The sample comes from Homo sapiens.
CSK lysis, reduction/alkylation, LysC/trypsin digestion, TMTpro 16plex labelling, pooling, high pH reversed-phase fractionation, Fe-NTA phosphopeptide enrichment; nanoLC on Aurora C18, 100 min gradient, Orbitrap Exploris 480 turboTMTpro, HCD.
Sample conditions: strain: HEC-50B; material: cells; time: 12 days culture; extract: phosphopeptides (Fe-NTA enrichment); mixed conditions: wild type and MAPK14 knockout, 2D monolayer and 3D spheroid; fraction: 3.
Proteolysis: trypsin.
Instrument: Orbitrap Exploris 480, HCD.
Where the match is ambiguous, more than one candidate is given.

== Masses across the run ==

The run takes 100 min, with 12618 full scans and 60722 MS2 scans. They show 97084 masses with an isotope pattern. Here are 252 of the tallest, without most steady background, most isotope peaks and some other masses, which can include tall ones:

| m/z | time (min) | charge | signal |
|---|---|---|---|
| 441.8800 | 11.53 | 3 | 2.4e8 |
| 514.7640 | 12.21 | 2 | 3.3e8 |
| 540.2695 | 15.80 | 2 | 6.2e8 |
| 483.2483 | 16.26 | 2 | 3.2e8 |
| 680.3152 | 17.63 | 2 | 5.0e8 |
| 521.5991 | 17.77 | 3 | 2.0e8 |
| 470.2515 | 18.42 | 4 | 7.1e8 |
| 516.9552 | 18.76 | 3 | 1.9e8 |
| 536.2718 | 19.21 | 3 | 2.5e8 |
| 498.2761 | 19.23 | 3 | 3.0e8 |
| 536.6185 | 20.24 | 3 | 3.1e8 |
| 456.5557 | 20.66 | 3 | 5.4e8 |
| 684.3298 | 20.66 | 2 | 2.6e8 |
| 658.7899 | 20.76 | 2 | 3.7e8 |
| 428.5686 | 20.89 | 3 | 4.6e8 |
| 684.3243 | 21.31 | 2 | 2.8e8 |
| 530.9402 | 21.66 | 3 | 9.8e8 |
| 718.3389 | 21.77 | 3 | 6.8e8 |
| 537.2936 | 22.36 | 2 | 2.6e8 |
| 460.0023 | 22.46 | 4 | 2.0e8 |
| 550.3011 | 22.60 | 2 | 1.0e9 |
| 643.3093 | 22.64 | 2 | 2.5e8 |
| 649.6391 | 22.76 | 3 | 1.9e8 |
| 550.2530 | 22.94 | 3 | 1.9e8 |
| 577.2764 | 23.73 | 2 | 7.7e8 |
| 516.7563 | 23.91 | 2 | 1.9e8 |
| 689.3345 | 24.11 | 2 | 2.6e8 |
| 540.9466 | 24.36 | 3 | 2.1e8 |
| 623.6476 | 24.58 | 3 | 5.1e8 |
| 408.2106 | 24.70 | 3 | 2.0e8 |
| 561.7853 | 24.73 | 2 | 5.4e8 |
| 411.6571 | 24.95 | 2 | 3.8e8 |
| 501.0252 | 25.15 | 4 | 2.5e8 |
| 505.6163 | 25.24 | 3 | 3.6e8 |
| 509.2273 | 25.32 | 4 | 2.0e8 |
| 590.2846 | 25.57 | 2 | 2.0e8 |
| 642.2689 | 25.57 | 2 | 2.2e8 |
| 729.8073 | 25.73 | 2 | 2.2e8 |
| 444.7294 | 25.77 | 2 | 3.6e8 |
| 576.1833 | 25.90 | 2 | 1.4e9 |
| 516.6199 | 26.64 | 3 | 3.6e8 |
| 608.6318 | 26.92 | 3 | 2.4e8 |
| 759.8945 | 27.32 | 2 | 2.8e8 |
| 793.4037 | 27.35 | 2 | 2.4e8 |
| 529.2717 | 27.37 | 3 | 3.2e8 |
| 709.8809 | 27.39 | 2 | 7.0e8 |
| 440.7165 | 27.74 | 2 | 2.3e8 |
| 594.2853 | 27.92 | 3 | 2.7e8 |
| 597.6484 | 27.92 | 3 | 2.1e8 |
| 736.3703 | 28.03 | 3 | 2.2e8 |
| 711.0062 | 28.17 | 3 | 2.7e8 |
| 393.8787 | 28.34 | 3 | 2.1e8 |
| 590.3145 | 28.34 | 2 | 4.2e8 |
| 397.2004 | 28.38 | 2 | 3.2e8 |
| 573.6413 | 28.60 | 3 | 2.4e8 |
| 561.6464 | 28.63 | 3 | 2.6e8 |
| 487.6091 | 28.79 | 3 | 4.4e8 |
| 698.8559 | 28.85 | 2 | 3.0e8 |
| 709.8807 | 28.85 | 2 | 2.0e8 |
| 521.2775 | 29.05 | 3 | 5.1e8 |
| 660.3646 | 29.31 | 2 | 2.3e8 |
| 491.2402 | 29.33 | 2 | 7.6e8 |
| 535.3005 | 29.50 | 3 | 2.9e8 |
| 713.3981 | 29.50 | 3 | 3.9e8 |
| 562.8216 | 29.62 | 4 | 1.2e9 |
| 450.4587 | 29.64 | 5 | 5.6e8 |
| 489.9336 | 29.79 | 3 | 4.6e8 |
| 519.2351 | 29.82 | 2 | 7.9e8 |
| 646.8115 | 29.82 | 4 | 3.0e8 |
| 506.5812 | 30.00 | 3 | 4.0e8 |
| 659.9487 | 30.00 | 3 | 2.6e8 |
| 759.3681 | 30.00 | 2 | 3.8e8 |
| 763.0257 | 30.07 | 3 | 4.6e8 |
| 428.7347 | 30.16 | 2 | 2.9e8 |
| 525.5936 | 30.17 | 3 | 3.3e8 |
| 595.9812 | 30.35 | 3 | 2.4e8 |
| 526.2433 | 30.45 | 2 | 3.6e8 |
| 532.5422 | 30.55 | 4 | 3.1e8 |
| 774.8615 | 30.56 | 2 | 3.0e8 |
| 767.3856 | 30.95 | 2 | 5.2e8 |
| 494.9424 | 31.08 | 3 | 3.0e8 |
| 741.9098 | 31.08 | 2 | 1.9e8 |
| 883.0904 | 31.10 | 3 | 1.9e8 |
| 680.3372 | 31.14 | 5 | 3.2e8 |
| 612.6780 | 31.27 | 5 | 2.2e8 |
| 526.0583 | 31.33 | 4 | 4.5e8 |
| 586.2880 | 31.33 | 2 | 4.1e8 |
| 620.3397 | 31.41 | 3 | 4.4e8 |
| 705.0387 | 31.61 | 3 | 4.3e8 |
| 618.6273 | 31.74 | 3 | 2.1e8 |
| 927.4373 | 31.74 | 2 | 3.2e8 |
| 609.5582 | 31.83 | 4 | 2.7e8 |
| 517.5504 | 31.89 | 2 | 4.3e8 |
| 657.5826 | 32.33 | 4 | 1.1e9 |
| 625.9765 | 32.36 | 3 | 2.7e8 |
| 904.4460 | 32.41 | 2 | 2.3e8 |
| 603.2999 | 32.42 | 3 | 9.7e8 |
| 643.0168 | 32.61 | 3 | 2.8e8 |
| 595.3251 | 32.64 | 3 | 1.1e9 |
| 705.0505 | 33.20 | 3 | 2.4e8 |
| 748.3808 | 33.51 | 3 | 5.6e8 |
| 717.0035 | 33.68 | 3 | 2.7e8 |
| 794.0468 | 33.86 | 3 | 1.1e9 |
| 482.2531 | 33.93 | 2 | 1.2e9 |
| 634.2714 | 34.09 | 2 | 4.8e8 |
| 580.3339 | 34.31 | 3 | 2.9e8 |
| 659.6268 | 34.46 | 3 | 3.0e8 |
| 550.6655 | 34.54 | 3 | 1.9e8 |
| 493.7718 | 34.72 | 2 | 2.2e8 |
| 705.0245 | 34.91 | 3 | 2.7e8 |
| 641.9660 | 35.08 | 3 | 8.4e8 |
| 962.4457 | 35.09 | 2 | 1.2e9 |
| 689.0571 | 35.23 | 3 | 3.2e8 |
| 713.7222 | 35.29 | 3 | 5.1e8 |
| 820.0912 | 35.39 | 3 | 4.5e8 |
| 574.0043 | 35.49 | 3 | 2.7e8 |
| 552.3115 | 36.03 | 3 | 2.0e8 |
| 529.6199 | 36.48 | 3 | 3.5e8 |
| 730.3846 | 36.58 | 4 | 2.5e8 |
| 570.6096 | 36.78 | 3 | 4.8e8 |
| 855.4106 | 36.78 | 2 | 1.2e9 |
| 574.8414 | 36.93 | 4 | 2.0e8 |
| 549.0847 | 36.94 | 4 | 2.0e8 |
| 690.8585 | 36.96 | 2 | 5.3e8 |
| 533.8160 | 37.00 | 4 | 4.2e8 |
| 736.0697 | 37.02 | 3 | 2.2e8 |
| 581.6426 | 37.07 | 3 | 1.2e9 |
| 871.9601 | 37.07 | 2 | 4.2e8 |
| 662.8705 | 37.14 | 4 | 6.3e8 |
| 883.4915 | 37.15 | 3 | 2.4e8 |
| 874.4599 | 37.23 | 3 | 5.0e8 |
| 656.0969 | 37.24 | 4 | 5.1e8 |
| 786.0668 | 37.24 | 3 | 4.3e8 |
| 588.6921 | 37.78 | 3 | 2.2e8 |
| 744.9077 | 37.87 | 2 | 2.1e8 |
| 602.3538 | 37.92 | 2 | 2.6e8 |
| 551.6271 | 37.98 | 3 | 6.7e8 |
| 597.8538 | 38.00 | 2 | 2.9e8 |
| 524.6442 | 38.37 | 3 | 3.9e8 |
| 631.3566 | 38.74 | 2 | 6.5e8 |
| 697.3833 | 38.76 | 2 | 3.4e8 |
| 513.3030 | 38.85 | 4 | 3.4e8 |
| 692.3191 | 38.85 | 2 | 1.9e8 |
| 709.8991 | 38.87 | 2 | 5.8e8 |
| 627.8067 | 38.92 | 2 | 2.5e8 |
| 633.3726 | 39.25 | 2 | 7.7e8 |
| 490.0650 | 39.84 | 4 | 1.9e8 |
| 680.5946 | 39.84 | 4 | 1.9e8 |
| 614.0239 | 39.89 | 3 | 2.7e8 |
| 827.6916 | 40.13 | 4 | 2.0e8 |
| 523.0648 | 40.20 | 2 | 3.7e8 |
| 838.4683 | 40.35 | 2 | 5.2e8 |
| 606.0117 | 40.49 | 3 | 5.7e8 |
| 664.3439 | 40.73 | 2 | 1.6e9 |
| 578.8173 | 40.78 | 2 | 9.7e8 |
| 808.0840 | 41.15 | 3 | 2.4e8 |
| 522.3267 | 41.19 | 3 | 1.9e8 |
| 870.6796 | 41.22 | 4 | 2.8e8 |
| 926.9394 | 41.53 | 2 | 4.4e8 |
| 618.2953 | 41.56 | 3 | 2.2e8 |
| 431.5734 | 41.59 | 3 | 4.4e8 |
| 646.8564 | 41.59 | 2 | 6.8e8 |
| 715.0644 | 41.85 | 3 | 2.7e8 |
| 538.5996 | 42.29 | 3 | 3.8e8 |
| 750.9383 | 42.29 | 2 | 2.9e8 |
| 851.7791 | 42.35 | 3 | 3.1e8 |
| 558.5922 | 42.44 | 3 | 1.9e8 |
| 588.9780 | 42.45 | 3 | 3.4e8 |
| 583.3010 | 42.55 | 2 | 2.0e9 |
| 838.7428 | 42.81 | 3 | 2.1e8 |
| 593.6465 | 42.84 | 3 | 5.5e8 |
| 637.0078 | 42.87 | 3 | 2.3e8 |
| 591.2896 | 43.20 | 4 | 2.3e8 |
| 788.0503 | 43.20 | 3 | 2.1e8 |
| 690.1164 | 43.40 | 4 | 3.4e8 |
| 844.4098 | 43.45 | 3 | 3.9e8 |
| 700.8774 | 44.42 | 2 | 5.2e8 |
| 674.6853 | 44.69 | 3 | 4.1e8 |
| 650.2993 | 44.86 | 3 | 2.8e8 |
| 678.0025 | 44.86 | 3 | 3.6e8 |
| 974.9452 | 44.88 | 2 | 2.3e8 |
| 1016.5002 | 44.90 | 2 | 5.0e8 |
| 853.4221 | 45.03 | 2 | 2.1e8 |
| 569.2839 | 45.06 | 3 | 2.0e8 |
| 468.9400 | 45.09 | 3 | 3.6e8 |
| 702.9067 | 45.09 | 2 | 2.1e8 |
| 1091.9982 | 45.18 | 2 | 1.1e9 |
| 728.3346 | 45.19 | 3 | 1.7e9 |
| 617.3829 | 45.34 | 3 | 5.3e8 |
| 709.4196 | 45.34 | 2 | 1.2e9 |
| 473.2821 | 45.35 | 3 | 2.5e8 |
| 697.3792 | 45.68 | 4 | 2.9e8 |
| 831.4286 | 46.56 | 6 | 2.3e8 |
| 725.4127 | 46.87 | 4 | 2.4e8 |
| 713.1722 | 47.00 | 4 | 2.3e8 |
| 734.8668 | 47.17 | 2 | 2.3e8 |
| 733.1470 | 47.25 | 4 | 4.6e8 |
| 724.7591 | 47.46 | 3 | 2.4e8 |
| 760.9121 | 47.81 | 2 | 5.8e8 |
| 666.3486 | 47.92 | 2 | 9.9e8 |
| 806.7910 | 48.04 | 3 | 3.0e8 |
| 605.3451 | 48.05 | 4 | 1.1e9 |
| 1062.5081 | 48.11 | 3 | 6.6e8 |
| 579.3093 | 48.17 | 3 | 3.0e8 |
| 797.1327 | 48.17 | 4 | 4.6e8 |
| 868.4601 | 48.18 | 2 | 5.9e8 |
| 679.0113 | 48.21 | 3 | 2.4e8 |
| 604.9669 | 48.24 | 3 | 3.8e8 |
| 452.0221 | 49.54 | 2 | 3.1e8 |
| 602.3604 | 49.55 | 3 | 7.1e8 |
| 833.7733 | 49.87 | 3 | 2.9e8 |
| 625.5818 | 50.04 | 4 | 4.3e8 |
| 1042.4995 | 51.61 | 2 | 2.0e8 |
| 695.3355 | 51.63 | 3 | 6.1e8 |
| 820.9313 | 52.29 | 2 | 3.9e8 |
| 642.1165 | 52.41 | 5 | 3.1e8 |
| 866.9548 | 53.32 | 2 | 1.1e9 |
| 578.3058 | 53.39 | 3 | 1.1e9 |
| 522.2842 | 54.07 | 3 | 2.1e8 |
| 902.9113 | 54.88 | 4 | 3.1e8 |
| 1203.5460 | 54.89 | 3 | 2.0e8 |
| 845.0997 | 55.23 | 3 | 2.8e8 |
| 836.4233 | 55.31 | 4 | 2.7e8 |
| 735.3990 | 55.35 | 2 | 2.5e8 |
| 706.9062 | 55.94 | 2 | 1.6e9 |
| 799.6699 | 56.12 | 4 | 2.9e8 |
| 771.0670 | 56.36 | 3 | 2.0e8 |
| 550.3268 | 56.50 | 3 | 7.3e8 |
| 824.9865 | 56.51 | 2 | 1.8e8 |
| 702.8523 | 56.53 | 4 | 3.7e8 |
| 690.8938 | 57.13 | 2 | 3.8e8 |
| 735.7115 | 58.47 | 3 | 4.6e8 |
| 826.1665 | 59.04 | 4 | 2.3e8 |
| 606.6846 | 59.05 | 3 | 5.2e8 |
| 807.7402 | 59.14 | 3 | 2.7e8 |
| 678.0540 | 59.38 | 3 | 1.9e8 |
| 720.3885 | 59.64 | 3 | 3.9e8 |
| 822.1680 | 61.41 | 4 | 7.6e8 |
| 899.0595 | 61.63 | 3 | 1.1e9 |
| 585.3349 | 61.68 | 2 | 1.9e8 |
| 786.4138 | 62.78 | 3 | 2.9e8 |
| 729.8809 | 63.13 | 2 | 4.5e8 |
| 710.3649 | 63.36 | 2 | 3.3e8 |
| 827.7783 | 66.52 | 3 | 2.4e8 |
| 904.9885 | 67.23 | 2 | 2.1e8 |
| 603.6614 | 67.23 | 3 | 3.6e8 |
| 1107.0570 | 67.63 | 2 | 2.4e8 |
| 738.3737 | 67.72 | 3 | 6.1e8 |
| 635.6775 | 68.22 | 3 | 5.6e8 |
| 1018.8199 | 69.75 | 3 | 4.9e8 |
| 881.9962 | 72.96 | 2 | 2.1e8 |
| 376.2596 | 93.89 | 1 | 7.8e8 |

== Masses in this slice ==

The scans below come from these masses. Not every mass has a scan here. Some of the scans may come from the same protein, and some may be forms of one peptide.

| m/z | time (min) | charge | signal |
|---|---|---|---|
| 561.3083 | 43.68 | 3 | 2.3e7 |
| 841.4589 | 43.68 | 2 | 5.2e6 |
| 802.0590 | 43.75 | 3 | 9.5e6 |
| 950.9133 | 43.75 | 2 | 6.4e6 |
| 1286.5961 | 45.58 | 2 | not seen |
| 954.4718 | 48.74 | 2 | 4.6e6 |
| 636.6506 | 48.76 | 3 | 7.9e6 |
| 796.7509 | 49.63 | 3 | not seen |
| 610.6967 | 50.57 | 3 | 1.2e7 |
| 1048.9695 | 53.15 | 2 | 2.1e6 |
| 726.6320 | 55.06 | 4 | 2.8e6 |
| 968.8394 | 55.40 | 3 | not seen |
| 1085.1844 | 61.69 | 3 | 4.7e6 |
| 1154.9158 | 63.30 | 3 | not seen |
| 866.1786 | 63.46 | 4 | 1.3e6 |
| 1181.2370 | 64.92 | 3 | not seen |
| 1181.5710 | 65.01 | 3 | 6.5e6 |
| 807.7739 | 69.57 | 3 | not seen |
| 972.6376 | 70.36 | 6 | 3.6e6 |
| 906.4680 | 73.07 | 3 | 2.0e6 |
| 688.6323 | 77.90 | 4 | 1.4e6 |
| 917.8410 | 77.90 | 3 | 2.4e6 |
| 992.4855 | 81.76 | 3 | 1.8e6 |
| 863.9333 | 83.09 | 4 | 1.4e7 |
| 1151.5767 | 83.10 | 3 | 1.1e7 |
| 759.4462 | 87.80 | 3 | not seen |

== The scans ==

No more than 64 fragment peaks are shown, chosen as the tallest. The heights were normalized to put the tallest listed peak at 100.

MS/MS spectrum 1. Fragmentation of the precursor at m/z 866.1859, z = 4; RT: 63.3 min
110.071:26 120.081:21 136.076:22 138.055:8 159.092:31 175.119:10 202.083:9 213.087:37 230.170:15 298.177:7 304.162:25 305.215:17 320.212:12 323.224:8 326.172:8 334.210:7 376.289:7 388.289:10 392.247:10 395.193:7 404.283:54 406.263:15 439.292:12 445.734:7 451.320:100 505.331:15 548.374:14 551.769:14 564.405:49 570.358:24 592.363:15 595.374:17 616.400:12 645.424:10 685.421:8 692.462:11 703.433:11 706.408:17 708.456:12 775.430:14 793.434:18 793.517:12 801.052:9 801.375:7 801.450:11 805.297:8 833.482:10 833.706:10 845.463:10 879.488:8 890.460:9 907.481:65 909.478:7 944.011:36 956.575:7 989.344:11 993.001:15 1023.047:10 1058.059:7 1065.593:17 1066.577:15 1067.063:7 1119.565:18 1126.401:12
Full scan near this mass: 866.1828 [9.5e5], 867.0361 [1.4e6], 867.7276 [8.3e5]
Peptide: (+304.21)-SLSNSNPDISGTPTS(+79.97)PDDEVRSIIGSK(+304.21) (65%) or (+304.21)-SLSNSNPDISGTPTSPDDEVRS(+79.97)IIGSK(+304.21) (25%) or (+304.21)-SLSNSNPDISGTPT(+79.97)SPDDEVRSIIGSK(+304.21) (10%)
Same sequence; the site is what is uncertain.
Fragment assignments (top candidate): 305.215 = cleaved tag; 326.172 = int(PDI); 392.247 = b(1); 451.320 = y(1); 505.331 = b(2); 592.363 = b(3); 595.374 = y(3); 706.408 = b(4); 708.456 = y(4); 775.430 = b(5)-H2O; 793.434 = b(5); 801.450 = y(12)-H2O++; 879.488 = a(6); 890.460 = b(6)-NH3; 907.481 = b(6); 944.011 = y(15)-H3PO4++; 993.001 = y(15)++; 1023.047 = y(17)-H3PO4++; 1119.565 = b(8)

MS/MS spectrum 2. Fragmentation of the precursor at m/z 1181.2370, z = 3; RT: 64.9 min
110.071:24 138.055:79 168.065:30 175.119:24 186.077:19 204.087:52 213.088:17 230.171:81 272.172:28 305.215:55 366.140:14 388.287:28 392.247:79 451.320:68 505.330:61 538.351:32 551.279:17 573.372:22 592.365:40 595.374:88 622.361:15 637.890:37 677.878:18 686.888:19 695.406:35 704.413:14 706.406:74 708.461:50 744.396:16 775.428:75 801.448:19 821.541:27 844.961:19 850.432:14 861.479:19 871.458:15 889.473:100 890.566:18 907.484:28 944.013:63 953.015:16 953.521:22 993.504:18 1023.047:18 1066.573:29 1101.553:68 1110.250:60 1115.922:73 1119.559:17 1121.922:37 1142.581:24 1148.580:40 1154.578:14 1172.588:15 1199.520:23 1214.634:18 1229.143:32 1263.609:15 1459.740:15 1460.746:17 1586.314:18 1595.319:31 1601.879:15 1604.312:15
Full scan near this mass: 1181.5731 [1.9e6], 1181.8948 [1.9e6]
Peptide: (+304.21)-SLSNS(+79.97)NPDISGTPTSPDDEVRS(+79.97)IIGSK(+304.21) (98%)
Fragment assignments: 213.088 = int(PD); 305.215 = cleaved tag; 392.247 = b(1); 451.320 = y(1); 505.330 = b(2); 538.351 = y(2); 573.372 = y(8)-H3PO4++; 592.365 = b(3); 595.374 = y(3); 622.361 = y(8)++; 637.890 = y(9)-H3PO4++; 677.878 = y(9)-H2O++; 686.888 = y(9)++; 695.406 = y(10)-H3PO4++; 706.406 = b(4); 708.461 = y(4); 744.396 = y(10)++; 775.428 = b(5)-H3PO4; 801.448 = y(12)-H3PO4++; 821.541 = y(5); 844.961 = y(13)-H3PO4++; 850.432 = y(12)++; 889.473 = b(6)-H3PO4; 890.566 = y(6)-H3PO4; 944.013 = y(15)-H3PO4++; 1023.047 = y(17)-H3PO4++; 1066.573 = y(18)-H3PO4++; 1101.553 = b(8)-H3PO4; 1148.580 = p-H3PO4+++; 1199.520 = b(8); 1214.634 = b(9)-H3PO4; 1229.143 = y(21)-H3PO4++; 1459.740 = b(12)-H3PO4; 1460.746 = b(12)-H3PO4 isotope; 1601.879 = y(12)-H3PO4

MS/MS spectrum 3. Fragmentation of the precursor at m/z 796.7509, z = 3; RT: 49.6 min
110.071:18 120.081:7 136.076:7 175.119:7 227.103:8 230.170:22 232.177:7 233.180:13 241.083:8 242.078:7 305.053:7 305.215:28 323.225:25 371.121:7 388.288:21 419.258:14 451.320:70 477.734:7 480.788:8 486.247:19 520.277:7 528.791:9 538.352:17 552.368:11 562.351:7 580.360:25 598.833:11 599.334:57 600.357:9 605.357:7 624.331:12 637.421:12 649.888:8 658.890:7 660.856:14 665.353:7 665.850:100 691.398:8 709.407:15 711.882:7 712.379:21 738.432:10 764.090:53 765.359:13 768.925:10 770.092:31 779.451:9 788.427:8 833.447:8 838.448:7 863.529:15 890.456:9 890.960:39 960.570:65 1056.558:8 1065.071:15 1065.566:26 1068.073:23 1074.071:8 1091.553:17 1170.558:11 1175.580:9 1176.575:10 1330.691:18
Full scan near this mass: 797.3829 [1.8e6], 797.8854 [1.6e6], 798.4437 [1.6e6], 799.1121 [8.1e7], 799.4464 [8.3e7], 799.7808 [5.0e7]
Peptide: (+304.21)-NVSEELDRT(+79.97)PPEVSK(+304.21) (99%)
Fragment assignments: 305.215 = cleaved tag; 419.258 = b(1); 451.320 = y(1); 480.788 = y(6)++; 538.352 = y(2); 600.357 = y(8)-H3PO4++; 605.357 = b(3); 624.331 = b(8)++; 637.421 = y(3); 665.850 = b(9)-H3PO4++; 764.090 = p-H3PO4+++; 960.570 = y(6); 1091.553 = b(7); 1330.691 = b(9)-H3PO4

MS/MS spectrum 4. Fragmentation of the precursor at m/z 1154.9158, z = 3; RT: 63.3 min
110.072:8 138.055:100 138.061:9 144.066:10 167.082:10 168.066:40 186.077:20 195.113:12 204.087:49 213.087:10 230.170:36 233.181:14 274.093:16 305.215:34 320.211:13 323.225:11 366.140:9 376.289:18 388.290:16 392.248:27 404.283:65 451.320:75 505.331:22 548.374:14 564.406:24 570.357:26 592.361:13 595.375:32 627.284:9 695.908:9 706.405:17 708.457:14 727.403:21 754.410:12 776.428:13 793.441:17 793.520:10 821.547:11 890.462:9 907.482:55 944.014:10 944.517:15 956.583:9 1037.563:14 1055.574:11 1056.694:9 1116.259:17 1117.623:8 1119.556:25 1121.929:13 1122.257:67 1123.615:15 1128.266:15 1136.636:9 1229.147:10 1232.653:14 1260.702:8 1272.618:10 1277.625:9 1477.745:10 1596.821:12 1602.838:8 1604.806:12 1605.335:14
Peptide: (+304.21)-SLSNSNPDISGTPTS(+79.97)PDDEVRSIIGSK(+304.21) picked at isotope +1 (50%) or (+304.21)-SLSNSNPDISGTPTSPDDEVRS(+79.97)IIGSK(+304.21) picked at isotope +1 (35%) or (+304.21)-SLSNSNPDISGTPT(+79.97)SPDDEVRSIIGSK(+304.21) picked at isotope +1 (15%)
Same sequence; the site is what is uncertain.
Fragment assignments (top candidate): 305.215 = cleaved tag; 392.248 = b(1); 451.320 = y(1); 505.331 = b(2); 592.361 = b(3); 595.375 = y(3); 695.908 = y(10)-NH3++; 706.405 = b(4); 708.457 = y(4); 793.441 = b(5); 821.547 = y(5); 890.462 = b(6)-NH3; 907.482 = b(6); 944.014 = y(15)-H3PO4++; 944.517 = y(15)-H3PO4++ isotope; 1119.556 = b(8); 1121.929 = p-H3PO4+++; 1122.257 = p-H3PO4+++ isotope; 1229.147 = y(21)-H3PO4++; 1232.653 = b(9); 1477.745 = b(12)

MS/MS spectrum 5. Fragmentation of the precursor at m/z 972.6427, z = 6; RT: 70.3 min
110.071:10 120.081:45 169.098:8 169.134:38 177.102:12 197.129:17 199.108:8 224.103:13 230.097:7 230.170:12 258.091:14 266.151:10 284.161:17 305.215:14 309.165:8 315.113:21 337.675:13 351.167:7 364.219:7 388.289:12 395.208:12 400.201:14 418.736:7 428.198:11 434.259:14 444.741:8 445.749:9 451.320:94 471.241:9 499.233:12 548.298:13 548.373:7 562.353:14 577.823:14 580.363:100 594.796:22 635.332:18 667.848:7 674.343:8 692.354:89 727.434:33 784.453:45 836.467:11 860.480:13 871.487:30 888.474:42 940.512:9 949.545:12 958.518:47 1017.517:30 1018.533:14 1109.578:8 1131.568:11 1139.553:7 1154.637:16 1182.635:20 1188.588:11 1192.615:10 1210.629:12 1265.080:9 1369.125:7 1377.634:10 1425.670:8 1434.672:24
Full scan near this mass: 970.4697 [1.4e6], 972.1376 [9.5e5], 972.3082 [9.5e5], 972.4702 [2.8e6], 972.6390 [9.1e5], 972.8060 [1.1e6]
Peptide: no confident match

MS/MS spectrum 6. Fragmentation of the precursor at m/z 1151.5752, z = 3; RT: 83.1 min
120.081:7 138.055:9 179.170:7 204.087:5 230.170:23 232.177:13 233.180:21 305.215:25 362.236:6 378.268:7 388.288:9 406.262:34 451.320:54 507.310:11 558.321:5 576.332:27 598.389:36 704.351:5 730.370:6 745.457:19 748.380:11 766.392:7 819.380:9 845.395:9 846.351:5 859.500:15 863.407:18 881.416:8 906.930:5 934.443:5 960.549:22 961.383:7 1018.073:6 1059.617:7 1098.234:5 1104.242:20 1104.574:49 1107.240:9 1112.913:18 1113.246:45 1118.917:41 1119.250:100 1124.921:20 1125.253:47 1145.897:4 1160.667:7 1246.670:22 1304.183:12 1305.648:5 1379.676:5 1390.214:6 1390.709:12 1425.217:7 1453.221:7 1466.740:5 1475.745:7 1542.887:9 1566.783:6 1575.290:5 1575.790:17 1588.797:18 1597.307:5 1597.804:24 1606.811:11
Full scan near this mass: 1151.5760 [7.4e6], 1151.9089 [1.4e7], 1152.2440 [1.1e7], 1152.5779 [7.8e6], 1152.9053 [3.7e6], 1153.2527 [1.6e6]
Peptide: (+304.21)-TTS(+79.97)GDDAC(+57.02)NLTSFRPATLTVTNFFK(+304.21) (98%)
Fragment assignments: 120.081 = F immonium; 305.215 = cleaved tag; 378.268 = a(1); 406.262 = b(1); 451.320 = y(1); 507.310 = b(2); 576.332 = b(3)-H3PO4; 598.389 = y(2); 745.457 = y(3); 748.380 = b(5)-H3PO4; 846.351 = b(5); 859.500 = y(4); 863.407 = b(6)-H3PO4; 906.930 = b(14)-H3PO4++; 934.443 = b(7)-H3PO4; 960.549 = y(5); 961.383 = b(6); 1059.617 = y(6); 1118.917 = p-H3PO4+++; 1119.250 = p-H3PO4+++ isotope; 1145.897 = p-NH3+++; 1160.667 = y(7); 1246.670 = y(19)++; 1304.183 = y(20)++; 1305.648 = b(22)-H3PO4++; 1390.214 = y(22)++; 1390.709 = y(22)++ isotope; 1542.887 = y(11)

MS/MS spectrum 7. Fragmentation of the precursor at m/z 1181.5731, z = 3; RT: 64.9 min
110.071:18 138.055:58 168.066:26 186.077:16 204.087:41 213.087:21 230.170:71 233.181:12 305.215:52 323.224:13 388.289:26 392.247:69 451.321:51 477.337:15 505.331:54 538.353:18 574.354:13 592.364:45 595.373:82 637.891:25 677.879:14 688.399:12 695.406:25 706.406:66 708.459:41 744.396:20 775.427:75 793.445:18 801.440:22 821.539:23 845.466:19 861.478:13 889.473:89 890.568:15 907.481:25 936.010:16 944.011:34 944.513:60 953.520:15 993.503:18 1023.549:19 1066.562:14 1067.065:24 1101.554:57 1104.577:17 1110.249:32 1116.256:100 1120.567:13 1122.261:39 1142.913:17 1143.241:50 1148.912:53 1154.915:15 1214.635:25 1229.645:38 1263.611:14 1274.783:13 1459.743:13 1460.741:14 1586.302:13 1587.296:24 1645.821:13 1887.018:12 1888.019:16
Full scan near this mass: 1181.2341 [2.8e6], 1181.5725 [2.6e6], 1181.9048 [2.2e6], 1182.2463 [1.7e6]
Peptide: (+304.21)-SLSNS(+79.97)NPDISGTPTSPDDEVRS(+79.97)IIGSK(+304.21) picked at isotope +1 (75%) or (+304.21)-SLSNSNPDISGT(+79.97)PTSPDDEVRS(+79.97)IIGSK(+304.21) picked at isotope +1 (15%) or (+304.21)-SLSNSNPDIS(+79.97)GTPTSPDDEVRS(+79.97)IIGSK(+304.21) picked at isotope +1 (10%)
Same sequence; the site is what is uncertain.
Fragment assignments (top candidate): 213.087 = int(PD); 305.215 = cleaved tag; 392.247 = b(1); 451.321 = y(1); 477.337 = a(2); 505.331 = b(2); 538.353 = y(2); 574.354 = b(3)-H2O; 592.364 = b(3); 595.373 = y(3); 637.891 = y(9)-H3PO4++; 677.879 = y(9)-H2O++; 688.399 = b(4)-H2O; 695.406 = y(10)-H3PO4++; 706.406 = b(4); 708.459 = y(4); 744.396 = y(10)++; 775.427 = b(5)-H3PO4; 801.440 = y(12)-H3PO4++; 821.539 = y(5); 889.473 = b(6)-H3PO4; 890.568 = y(6)-H3PO4; 944.011 = y(15)-H3PO4++; 944.513 = y(15)-H3PO4++ isotope; 1066.562 = y(18)-H3PO4++; 1067.065 = y(18)-H3PO4++ isotope; 1101.554 = b(8)-H3PO4; 1214.635 = b(9)-H3PO4; 1274.783 = y(9)-H3PO4; 1459.743 = b(12)-H3PO4; 1460.741 = b(12)-H3PO4 isotope; 1887.018 = y(15)-H3PO4; 1888.019 = y(15)-H3PO4 isotope

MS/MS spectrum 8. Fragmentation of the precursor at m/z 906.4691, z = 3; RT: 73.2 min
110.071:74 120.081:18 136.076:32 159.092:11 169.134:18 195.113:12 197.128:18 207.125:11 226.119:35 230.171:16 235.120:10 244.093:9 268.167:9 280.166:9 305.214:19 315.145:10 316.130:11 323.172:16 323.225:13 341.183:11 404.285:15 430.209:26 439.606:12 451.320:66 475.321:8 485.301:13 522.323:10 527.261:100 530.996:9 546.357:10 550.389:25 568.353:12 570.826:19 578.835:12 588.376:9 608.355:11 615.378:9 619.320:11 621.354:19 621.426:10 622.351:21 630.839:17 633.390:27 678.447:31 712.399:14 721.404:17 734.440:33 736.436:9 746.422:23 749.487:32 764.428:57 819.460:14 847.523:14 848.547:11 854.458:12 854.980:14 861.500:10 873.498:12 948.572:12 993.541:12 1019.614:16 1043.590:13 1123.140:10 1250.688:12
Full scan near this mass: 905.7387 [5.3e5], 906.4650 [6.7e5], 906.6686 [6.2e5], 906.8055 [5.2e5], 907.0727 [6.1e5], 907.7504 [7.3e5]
Peptide: (+304.21)-VAASMPLS(+79.97)PGGQMEEVAGAVK(+304.21) (99%)
Fragment assignments: 305.214 = cleaved tag; 404.285 = b(1); 451.320 = y(1); 475.321 = b(2); 546.357 = b(3); 550.389 = y(2); 615.378 = b(4)-H2O; 621.426 = y(3); 633.390 = b(4); 678.447 = y(4); 736.436 = a(5); 746.422 = b(5)-H2O; 749.487 = y(5); 764.428 = b(5); 848.547 = y(6); 1043.590 = b(8)-H3PO4

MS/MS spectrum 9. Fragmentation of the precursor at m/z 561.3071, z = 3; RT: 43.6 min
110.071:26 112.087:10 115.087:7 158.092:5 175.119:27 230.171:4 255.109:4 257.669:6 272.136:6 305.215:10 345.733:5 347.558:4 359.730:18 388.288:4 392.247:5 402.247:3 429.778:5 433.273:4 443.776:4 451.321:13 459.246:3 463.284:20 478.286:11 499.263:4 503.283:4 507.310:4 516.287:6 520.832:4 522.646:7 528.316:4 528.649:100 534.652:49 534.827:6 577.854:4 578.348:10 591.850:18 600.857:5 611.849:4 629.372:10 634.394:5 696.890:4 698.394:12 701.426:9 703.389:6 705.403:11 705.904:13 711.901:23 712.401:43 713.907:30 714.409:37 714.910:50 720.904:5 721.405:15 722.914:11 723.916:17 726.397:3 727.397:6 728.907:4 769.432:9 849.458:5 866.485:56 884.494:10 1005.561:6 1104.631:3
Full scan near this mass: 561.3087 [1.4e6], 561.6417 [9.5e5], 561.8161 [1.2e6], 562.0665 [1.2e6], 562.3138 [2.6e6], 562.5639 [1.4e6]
Peptide: (+304.21)-SAVRPAS(+79.97)LNLNR (99%)
Fragment assignments: 112.087 = R-NH3 immonium; 158.092 = y(1)-NH3; 175.119 = y(1); 272.136 = y(2)-NH3; 305.215 = cleaved tag; 359.730 = b(4)++; 392.247 = b(1); 402.247 = y(3); 443.776 = b(6)++; 463.284 = b(2); 478.286 = b(7)-H3PO4++; 499.263 = y(4)-NH3; 516.287 = y(4); 528.649 = p-H3PO4+++; 534.827 = b(8)-H3PO4++; 591.850 = b(9)-H3PO4++; 629.372 = y(5); 698.394 = y(6)-H3PO4; 701.426 = b(4)-NH3; 769.432 = y(7)-H3PO4; 866.485 = y(8)-H3PO4

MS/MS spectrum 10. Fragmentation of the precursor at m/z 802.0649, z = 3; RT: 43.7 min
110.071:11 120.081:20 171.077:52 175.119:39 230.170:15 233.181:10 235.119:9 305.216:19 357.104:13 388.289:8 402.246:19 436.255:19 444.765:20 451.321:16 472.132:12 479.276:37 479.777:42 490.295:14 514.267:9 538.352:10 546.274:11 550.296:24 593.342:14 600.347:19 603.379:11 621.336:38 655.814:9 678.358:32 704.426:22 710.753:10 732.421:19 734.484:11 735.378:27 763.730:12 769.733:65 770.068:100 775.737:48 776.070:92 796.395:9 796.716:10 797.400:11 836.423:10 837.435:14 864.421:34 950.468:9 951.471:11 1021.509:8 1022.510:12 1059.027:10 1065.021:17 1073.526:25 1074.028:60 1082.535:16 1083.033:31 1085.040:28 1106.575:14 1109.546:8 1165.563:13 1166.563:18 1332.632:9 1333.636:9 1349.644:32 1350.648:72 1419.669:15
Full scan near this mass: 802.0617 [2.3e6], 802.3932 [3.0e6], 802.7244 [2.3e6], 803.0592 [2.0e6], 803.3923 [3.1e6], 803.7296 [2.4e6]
Peptide: (+304.21)-GQLERS(+79.97)PSGSAFGSQENLR (90%)
Fragment assignments: 120.081 = F immonium; 175.119 = y(1); 305.216 = cleaved tag; 402.246 = y(3); 436.255 = b(5)-NH3++; 444.765 = b(5)++; 479.276 = b(6)-H3PO4++; 479.777 = b(6)-H3PO4++ isotope; 490.295 = b(2); 514.267 = y(4)-NH3; 603.379 = b(3); 704.426 = a(4); 732.421 = b(4); 950.468 = y(8); 1021.509 = y(9); 1165.563 = y(11); 1166.563 = y(11) isotope; 1349.644 = y(13)

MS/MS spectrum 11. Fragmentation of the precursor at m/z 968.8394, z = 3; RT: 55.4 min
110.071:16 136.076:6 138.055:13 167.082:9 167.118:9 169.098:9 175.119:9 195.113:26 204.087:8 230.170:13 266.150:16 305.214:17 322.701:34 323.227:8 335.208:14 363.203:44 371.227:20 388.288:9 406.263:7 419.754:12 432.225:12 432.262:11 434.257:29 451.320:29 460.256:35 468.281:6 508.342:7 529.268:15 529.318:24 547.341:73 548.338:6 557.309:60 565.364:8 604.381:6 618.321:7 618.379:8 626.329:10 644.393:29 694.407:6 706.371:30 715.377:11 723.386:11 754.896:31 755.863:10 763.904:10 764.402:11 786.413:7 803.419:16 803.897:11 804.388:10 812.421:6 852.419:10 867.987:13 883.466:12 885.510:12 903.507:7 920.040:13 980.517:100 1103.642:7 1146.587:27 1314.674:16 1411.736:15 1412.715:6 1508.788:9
Peptide: (+304.21)-ELPPPPPAPPPPPAPS(+79.97)PPPAPATSSR picked at isotope +1 (99%)
Fragment assignments: 167.118 = int(PP-CO); 169.098 = int(PA); 175.119 = y(1); 195.113 = int(PP); 266.150 = int(PPA); 305.214 = cleaved tag; 363.203 = int(PPPA); 406.263 = a(1); 432.225 = y(4)-H2O; 434.257 = b(1); 460.256 = int(PPPPA); 547.341 = b(2); 557.309 = int(PPPPPA); 618.321 = y(6); 644.393 = b(3); 706.371 = y(15)-H3PO4++; 754.896 = y(16)-H3PO4++; 786.413 = y(8); 803.419 = y(17)-H3PO4++; 852.419 = y(17)++; 883.466 = y(9); 980.517 = y(10); 1103.642 = b(8); 1146.587 = y(12)-H3PO4; 1314.674 = y(14)-H3PO4; 1411.736 = y(15)-H3PO4; 1508.788 = y(16)-H3PO4

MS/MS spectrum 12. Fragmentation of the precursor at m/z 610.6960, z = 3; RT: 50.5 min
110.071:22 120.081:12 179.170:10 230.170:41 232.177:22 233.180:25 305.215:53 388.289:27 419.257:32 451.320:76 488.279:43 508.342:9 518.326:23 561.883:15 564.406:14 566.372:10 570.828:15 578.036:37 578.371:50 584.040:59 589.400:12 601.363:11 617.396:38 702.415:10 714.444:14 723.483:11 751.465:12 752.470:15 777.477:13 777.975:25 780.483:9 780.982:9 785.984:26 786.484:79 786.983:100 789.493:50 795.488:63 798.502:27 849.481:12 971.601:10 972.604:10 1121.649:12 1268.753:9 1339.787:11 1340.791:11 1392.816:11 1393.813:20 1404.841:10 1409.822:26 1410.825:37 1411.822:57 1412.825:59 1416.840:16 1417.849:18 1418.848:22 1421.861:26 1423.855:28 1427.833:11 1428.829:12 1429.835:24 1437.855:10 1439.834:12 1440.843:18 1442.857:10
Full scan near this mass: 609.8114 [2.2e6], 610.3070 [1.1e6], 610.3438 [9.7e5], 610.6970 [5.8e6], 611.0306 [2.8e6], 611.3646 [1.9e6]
Peptide: (+304.21)-NS(+79.97)LTFK(+304.21)K(+304.21) (98%)
Fragment assignments: 120.081 = F immonium; 305.215 = cleaved tag; 419.257 = b(1); 451.320 = y(1); 488.279 = b(2)-H3PO4; 566.372 = y(4)++; 578.036 = p-H3PO4+++; 578.371 = p-H3PO4+++ isotope; 601.363 = b(3)-H3PO4; 702.415 = b(4)-H3PO4; 849.481 = b(5)-H3PO4; 1393.813 = y(6)-H2O; 1411.822 = y(6); 1412.825 = y(6) isotope

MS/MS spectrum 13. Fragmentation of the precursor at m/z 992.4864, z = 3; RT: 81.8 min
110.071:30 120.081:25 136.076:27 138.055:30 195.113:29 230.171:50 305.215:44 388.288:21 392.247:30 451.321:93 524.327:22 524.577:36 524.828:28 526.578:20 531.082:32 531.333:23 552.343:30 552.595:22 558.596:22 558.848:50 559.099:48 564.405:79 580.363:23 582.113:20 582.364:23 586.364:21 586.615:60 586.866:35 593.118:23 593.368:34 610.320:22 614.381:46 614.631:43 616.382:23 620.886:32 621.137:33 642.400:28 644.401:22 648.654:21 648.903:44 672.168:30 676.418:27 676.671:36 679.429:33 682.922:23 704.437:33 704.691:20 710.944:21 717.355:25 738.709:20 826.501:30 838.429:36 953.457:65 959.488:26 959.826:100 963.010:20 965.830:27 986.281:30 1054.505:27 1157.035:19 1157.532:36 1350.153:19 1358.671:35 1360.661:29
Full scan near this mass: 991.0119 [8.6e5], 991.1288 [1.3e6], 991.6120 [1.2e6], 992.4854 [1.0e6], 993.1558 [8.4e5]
Peptide: (+304.21)-SMSIDDTPRGS(+79.97)WAC(+57.02)SIFDLK(+304.21) picked at isotope +1 (70%) or (+304.21)-SMSIDDTPRGSWAC(+57.02)S(+79.97)IFDLK(+304.21) picked at isotope +1 (25%)
Same sequence; the site is what is uncertain.
Fragment assignments (top candidate): 120.081 = F immonium; 305.215 = cleaved tag; 392.247 = b(1); 451.321 = y(1); 564.405 = y(2); 610.320 = b(3); 679.429 = y(3); 717.355 = b(11)-H3PO4++; 826.501 = y(4); 838.429 = b(5); 953.457 = b(6); 959.488 = p-H3PO4+++; 959.826 = p-H3PO4+++ isotope; 1054.505 = b(7); 1157.035 = b(18)-H3PO4++; 1157.532 = b(18)-H3PO4++ isotope

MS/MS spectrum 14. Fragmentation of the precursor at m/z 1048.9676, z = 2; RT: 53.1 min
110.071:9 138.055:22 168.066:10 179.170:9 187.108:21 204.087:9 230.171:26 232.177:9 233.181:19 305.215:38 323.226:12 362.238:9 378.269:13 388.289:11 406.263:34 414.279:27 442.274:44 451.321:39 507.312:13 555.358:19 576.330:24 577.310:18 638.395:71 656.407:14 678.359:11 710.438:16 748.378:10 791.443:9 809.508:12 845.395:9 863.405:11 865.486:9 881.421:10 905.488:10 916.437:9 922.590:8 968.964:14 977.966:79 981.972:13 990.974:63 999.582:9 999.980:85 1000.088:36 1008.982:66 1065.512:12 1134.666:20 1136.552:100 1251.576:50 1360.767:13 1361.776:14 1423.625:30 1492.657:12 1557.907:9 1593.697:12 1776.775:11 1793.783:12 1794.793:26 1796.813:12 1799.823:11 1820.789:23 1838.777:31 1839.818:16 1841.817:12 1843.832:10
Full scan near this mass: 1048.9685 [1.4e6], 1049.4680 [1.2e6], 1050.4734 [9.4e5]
Against scan 6, this peptide measures about 1355.78 Da lighter. Recurring here: that scan's b(1) and b(2). Moved by the same mass: that scan's y(11) to 187.108 (y(2) here).
Peptide: (+304.21)-TTS(+79.97)GDDAC(+57.02)NLTSFRPA (99%)
Fragment assignments: 187.108 = y(2); 305.215 = cleaved tag; 378.269 = a(1); 406.263 = b(1); 507.312 = b(2); 576.330 = b(3)-H3PO4; 577.310 = y(5); 678.359 = y(6); 748.378 = b(5)-H3PO4; 791.443 = y(7); 863.405 = b(6)-H3PO4; 905.488 = y(8); 999.980 = p-H3PO4++; 1065.512 = y(9); 1136.552 = y(10); 1251.576 = y(11); 1423.625 = y(13); 1492.657 = y(14)-H3PO4; 1593.697 = y(15)-H3PO4

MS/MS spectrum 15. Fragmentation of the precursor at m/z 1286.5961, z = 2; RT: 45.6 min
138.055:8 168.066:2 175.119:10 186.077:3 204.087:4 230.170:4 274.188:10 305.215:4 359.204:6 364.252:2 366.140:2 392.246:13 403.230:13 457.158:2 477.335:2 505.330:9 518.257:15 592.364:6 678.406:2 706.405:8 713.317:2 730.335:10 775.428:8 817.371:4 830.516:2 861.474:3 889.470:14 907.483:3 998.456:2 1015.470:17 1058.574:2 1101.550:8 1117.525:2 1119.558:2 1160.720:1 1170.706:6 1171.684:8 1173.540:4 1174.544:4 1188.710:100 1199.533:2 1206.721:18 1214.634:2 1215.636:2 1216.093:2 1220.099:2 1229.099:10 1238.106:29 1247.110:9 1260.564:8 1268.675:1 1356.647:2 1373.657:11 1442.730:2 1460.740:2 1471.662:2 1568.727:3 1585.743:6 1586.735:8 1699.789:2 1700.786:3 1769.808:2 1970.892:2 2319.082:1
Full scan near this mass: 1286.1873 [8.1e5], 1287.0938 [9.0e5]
Relative to scan 2, the neutral mass is about 969.51 Da lighter. Recurring here: scan 2's b(1), b(2), b(3), b(4) and b(8).
Peptide: (+304.21)-SLSNS(+79.97)NPDISGTPTSPDDEVR (99%)
Fragment assignments: 175.119 = y(1); 274.188 = y(2); 305.215 = cleaved tag; 364.252 = a(1); 392.246 = b(1); 403.230 = y(3); 457.158 = int(PDDE); 477.335 = a(2); 505.330 = b(2); 518.257 = y(4); 592.364 = b(3); 706.405 = b(4); 713.317 = y(6)-NH3; 730.335 = y(6); 775.428 = b(5)-H3PO4; 817.371 = y(7); 889.470 = b(6)-H3PO4; 998.456 = y(9)-NH3; 1015.470 = y(9); 1101.550 = b(8)-H3PO4; 1173.540 = y(11); 1174.544 = y(11) isotope; 1199.533 = b(8); 1214.634 = b(9)-H3PO4; 1215.636 = b(9)-H3PO4 isotope; 1260.564 = y(12); 1356.647 = y(13)-NH3; 1373.657 = y(13); 1471.662 = y(14)-NH3; 1568.727 = y(15)-NH3; 1585.743 = y(15); 1586.735 = y(15) isotope; 1699.789 = y(16); 1700.786 = y(16) isotope

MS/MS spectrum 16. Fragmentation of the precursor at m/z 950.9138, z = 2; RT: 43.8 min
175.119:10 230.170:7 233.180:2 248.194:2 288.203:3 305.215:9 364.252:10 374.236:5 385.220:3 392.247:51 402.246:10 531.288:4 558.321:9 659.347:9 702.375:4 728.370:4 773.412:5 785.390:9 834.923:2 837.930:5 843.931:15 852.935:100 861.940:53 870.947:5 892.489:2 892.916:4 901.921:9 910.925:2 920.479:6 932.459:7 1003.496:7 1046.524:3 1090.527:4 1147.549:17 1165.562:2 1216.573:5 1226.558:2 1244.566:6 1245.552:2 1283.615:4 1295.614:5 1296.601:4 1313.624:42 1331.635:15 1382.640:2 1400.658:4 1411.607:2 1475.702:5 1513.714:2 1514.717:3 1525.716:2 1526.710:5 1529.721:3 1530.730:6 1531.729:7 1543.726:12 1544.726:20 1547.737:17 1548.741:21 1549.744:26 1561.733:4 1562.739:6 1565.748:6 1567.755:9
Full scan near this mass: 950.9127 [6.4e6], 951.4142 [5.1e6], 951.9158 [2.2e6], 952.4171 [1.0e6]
Peptide: (+304.21)-S(+79.97)PSGSAFGS(+79.97)QENLR (70%) or (+304.21)-SPS(+79.97)GSAFGS(+79.97)QENLR (25%)
Same sequence; the site is what is uncertain.
Fragment assignments (top candidate): 175.119 = y(1); 288.203 = y(2); 305.215 = cleaved tag; 385.220 = y(3)-NH3; 402.246 = y(3); 531.288 = y(4); 558.321 = b(3)-H3PO4; 659.347 = y(5); 702.375 = b(5)-H3PO4; 728.370 = y(6)-H3PO4; 773.412 = b(6)-H3PO4; 785.390 = y(7)-H3PO4; 901.921 = p-H3PO4++; 920.479 = b(7)-H3PO4; 932.459 = y(8)-H3PO4; 1003.496 = y(9)-H3PO4; 1090.527 = y(10)-H3PO4; 1147.549 = y(11)-H3PO4; 1331.635 = y(13)-H3PO4; 1411.607 = y(13)-H2O

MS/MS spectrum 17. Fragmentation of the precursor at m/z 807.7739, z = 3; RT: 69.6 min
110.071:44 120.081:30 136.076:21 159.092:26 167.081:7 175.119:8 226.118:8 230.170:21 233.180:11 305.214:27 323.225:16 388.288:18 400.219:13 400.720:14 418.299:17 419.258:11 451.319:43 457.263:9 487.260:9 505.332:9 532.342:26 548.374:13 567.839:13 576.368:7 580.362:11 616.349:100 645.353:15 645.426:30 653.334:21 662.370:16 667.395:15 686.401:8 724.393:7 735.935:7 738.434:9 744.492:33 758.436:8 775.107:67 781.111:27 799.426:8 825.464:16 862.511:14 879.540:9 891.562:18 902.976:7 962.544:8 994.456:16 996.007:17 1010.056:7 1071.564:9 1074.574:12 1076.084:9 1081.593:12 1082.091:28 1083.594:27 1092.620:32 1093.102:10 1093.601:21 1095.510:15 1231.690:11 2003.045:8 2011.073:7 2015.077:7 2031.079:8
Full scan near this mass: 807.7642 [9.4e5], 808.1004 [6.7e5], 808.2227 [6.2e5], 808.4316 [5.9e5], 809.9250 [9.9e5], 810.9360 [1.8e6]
Peptide: (+304.21)-LSAFRPWS(+79.97)PAVSASEK(+304.21) (90%)
Fragment assignments: 120.081 = F immonium; 159.092 = W immonium; 305.214 = cleaved tag; 418.299 = b(1); 451.319 = y(1); 505.332 = b(2); 548.374 = a(3); 576.368 = b(3); 580.362 = y(2); 616.349 = b(8)-H3PO4++; 667.395 = y(3); 738.434 = y(4); 775.107 = p-H3PO4+++; 825.464 = y(5); 862.511 = b(5)-NH3; 879.540 = b(5); 1092.620 = y(8); 1231.690 = b(8)-H3PO4
Probable co-eluting peptide: (+304.21)-NIIVFYGSQTGTAEEFANR [z=3] - 175.119 = y(1); 532.342 = b(2); 645.426 = b(3); 744.492 = b(4); 891.562 = b(5); 994.456 = y(9); 1095.510 = y(10)

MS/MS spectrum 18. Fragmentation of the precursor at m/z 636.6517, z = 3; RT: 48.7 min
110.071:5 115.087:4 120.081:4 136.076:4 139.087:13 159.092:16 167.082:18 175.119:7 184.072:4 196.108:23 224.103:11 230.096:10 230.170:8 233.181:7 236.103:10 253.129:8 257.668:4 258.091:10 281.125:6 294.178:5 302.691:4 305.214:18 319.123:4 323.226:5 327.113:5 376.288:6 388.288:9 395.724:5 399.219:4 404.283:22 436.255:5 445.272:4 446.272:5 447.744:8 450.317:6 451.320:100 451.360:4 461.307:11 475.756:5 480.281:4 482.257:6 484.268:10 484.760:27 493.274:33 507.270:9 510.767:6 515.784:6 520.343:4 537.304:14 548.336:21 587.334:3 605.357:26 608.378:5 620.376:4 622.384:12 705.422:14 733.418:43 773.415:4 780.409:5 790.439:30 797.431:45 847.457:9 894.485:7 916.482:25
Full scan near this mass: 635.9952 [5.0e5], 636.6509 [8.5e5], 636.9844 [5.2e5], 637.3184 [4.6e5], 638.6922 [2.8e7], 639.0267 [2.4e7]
Peptide: (+304.21)-VGSGQGGS(+79.97)PC(+57.02)WK(+304.21) (99%)
Fragment assignments: 159.092 = W immonium; 230.096 = int(PC(+57.02)-CO); 258.091 = int(PC(+57.02)); 305.214 = cleaved tag; 376.288 = a(1); 399.219 = y(3)++; 404.283 = b(1); 447.744 = y(4)++; 451.320 = y(1); 461.307 = b(2); 482.257 = y(5)-H3PO4++; 510.767 = y(6)-H3PO4++; 520.343 = a(3); 548.336 = b(3); 605.357 = b(4); 620.376 = y(2)-NH3; 705.422 = a(5); 733.418 = b(5); 773.415 = b(6)-NH3; 780.409 = y(3)-NH3; 790.439 = b(6); 797.431 = y(3); 847.457 = b(7); 894.485 = y(4); 916.482 = b(8)-H3PO4

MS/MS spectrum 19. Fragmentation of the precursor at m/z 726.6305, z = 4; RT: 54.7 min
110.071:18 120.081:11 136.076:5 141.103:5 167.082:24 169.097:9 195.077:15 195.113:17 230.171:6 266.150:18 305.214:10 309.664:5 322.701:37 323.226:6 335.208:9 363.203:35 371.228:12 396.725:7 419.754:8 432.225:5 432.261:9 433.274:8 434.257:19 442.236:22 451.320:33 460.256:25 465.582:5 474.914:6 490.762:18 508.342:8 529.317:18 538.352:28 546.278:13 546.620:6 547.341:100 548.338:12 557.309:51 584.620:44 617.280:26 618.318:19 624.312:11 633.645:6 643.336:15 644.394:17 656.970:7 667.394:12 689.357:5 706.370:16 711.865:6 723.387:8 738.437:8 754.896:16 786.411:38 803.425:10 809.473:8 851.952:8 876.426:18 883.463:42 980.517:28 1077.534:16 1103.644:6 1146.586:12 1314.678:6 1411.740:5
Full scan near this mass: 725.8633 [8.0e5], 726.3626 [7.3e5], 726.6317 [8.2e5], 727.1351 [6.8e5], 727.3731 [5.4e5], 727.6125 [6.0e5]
Peptide: (+304.21)-ELPPPPPAPPPPPAPS(+79.97)PPPAPATSSR (99%)
Fragment assignments: 266.150 = int(PPA); 305.214 = cleaved tag; 309.664 = y(6)++; 363.203 = int(PPPA); 434.257 = b(1); 442.236 = y(9)++; 460.256 = int(PPPPA); 490.762 = y(10)++; 547.341 = b(2); 557.309 = int(PPPPPA); 618.318 = y(6); 644.394 = b(3); 689.357 = y(7); 706.370 = y(15)-H3PO4++; 754.896 = y(16)-H3PO4++; 786.411 = y(8); 803.425 = y(17)-H3PO4++; 851.952 = y(18)-H3PO4++; 883.463 = y(9); 980.517 = y(10); 1103.644 = b(8); 1146.586 = y(12)-H3PO4; 1314.678 = y(14)-H3PO4; 1411.740 = y(15)-H3PO4

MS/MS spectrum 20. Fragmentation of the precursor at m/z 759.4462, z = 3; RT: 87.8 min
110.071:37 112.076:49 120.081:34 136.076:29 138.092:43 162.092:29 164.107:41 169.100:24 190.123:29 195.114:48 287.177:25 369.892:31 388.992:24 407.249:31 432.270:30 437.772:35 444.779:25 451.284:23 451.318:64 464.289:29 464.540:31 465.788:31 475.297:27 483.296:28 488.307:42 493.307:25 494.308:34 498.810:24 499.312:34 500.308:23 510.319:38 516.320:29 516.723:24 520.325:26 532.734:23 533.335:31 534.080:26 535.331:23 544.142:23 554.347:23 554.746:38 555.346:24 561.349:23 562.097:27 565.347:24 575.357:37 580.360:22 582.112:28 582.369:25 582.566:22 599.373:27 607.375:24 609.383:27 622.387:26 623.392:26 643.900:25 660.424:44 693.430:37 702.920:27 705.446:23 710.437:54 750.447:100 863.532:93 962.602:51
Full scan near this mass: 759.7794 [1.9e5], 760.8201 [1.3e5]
Peptide: (+304.21)-LGFAGLVQEISFGTTK(+304.21) (90%)
Fragment assignments: 120.081 = F immonium; 451.318 = y(1); 622.387 = b(3); 693.430 = b(4); 710.437 = y(4); 750.447 = b(5); 863.532 = b(6); 962.602 = b(7)

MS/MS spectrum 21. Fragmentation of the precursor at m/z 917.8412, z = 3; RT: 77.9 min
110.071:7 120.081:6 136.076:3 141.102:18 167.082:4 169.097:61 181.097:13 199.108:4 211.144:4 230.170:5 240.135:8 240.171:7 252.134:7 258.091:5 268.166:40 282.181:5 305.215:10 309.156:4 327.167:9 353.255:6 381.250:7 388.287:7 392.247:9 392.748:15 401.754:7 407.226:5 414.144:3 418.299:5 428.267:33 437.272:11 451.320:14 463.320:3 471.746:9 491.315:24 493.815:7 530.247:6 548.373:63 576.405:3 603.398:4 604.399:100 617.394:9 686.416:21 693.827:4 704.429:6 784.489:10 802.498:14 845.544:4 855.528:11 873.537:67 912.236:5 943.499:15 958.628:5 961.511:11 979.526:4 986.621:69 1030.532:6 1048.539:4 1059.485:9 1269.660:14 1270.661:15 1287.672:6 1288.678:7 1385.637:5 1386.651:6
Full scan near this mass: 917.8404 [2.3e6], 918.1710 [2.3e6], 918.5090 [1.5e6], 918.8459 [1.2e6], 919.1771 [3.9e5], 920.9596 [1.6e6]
Peptide: (+304.21)-SVLPTAIPAVLPAASPC(+57.02)SS(+79.97)PK(+304.21) (90%) or (+304.21)-SVLPTAIPAVLPAASPC(+57.02)S(+79.97)SPK(+304.21) (5%)
Same sequence; the site is what is uncertain.
Fragment assignments (top candidate): 141.102 = int(PA-CO); 169.097 = int(PA); 181.097 = int(PT-H2O); 199.108 = int(PT); 211.144 = int(LP); 240.135 = int(PAA); 258.091 = int(PC(+57.02)); 268.166 = int(PAV); 282.181 = int(AIP); 305.215 = cleaved tag; 327.167 = int(PAAS); 381.250 = int(IPAV); 392.247 = b(1); 451.320 = y(1); 463.320 = a(2); 491.315 = b(2); 530.247 = y(6)++; 548.373 = y(2); 576.405 = a(3); 604.399 = b(3); 617.394 = y(3)-H3PO4; 704.429 = y(4)-H3PO4; 784.489 = b(5)-H2O; 802.498 = b(5); 845.544 = a(6); 855.528 = b(6)-H2O; 873.537 = b(6); 958.628 = a(7); 961.511 = y(6)-H3PO4; 986.621 = b(7); 1048.539 = y(7)-H3PO4; 1059.485 = y(6); 1287.672 = y(10)-H3PO4; 1288.678 = y(10)-H3PO4 isotope; 1385.637 = y(10); 1386.651 = y(10) isotope

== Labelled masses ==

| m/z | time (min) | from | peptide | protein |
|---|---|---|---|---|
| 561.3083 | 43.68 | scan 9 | (+304.21)-SAVRPAS(+79.97)LNLNR | DOCK7 |
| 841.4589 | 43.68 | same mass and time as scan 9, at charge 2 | (+304.21)-SAVRPAS(+79.97)LNLNR | DOCK7 |
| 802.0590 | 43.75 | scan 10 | (+304.21)-GQLERS(+79.97)PSGSAFGSQENLR | a variant or close relative of DOCK7 |
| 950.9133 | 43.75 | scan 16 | (+304.21)-S(+79.97)PSGSAFGS(+79.97)QENLR (site uncertain) | DOCK7 |
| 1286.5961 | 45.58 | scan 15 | (+304.21)-SLSNS(+79.97)NPDISGTPTSPDDEVR | DOCK7 |
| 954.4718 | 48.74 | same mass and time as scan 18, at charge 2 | (+304.21)-VGSGQGGS(+79.97)PC(+57.02)WK(+304.21) | KMT2B |
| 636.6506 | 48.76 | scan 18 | (+304.21)-VGSGQGGS(+79.97)PC(+57.02)WK(+304.21) | KMT2B |
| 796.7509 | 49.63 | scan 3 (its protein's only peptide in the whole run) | (+304.21)-NVSEELDRT(+79.97)PPEVSK(+304.21) | SF3B3 (rests on one peptide) |
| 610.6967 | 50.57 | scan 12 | (+304.21)-NS(+79.97)LTFK(+304.21)K(+304.21) | DOCK7 (or a close relative) |
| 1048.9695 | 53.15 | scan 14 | (+304.21)-TTS(+79.97)GDDAC(+57.02)NLTSFRPA | DOCK7 |
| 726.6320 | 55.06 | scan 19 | (+304.21)-ELPPPPPAPPPPPAPS(+79.97)PPPAPATSSR | KMT2B |
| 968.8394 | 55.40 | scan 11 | (+304.21)-ELPPPPPAPPPPPAPS(+79.97)PPPAPATSSR picked at isotope +1 | KMT2B |
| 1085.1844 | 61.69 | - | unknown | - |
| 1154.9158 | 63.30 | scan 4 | (+304.21)-SLSNSNPDISGTPTS(+79.97)PDDEVRSIIGSK(+304.21) picked at isotope +1 (site uncertain) | DOCK7 |
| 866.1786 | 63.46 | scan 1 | (+304.21)-SLSNSNPDISGTPTS(+79.97)PDDEVRSIIGSK(+304.21) (site uncertain) | DOCK7 |
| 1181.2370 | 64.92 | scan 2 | (+304.21)-SLSNS(+79.97)NPDISGTPTSPDDEVRS(+79.97)IIGSK(+304.21) | DOCK7 |
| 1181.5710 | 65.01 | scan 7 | (+304.21)-SLSNS(+79.97)NPDISGTPTSPDDEVRS(+79.97)IIGSK(+304.21) picked at isotope +1 (site uncertain) | DOCK7 |
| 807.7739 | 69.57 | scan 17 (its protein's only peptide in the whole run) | (+304.21)-LSAFRPWS(+79.97)PAVSASEK(+304.21) | SKI (rests on one peptide) |
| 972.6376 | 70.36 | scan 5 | unknown | - |
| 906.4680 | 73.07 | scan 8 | (+304.21)-VAASMPLS(+79.97)PGGQMEEVAGAVK(+304.21) | KMT2B |
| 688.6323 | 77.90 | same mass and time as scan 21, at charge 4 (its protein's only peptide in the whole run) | (+304.21)-SVLPTAIPAVLPAASPC(+57.02)SS(+79.97)PK(+304.21) (site uncertain) | PRKD3 (rests on one peptide) |
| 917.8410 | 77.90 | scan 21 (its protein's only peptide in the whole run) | (+304.21)-SVLPTAIPAVLPAASPC(+57.02)SS(+79.97)PK(+304.21) (site uncertain) | PRKD3 (rests on one peptide) |
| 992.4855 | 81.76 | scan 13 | (+304.21)-SMSIDDTPRGS(+79.97)WAC(+57.02)SIFDLK(+304.21) picked at isotope +1 (site uncertain) | DOCK7 |
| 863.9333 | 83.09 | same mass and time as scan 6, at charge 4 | (+304.21)-TTS(+79.97)GDDAC(+57.02)NLTSFRPATLTVTNFFK(+304.21) | DOCK7 |
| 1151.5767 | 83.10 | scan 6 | (+304.21)-TTS(+79.97)GDDAC(+57.02)NLTSFRPATLTVTNFFK(+304.21) | DOCK7 |
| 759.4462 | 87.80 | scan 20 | (+304.21)-LGFAGLVQEISFGTTK(+304.21) | CCT5 |

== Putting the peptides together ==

- Scans 1, 2, 4, 6, 7, 9, 10, 12, 13, 14, 15 and 16: 9 peptides of Dedicator of cytokinesis protein 7 (DOCK7, Q96N67) or of its close relatives.
- Scans 8, 11, 18 and 19: 3 peptides of Histone-lysine N-methyltransferase 2B (KMT2B, Q9UMN6). These scans cover residues 344-355, 617-642 and 814-834 of its 2715 residues.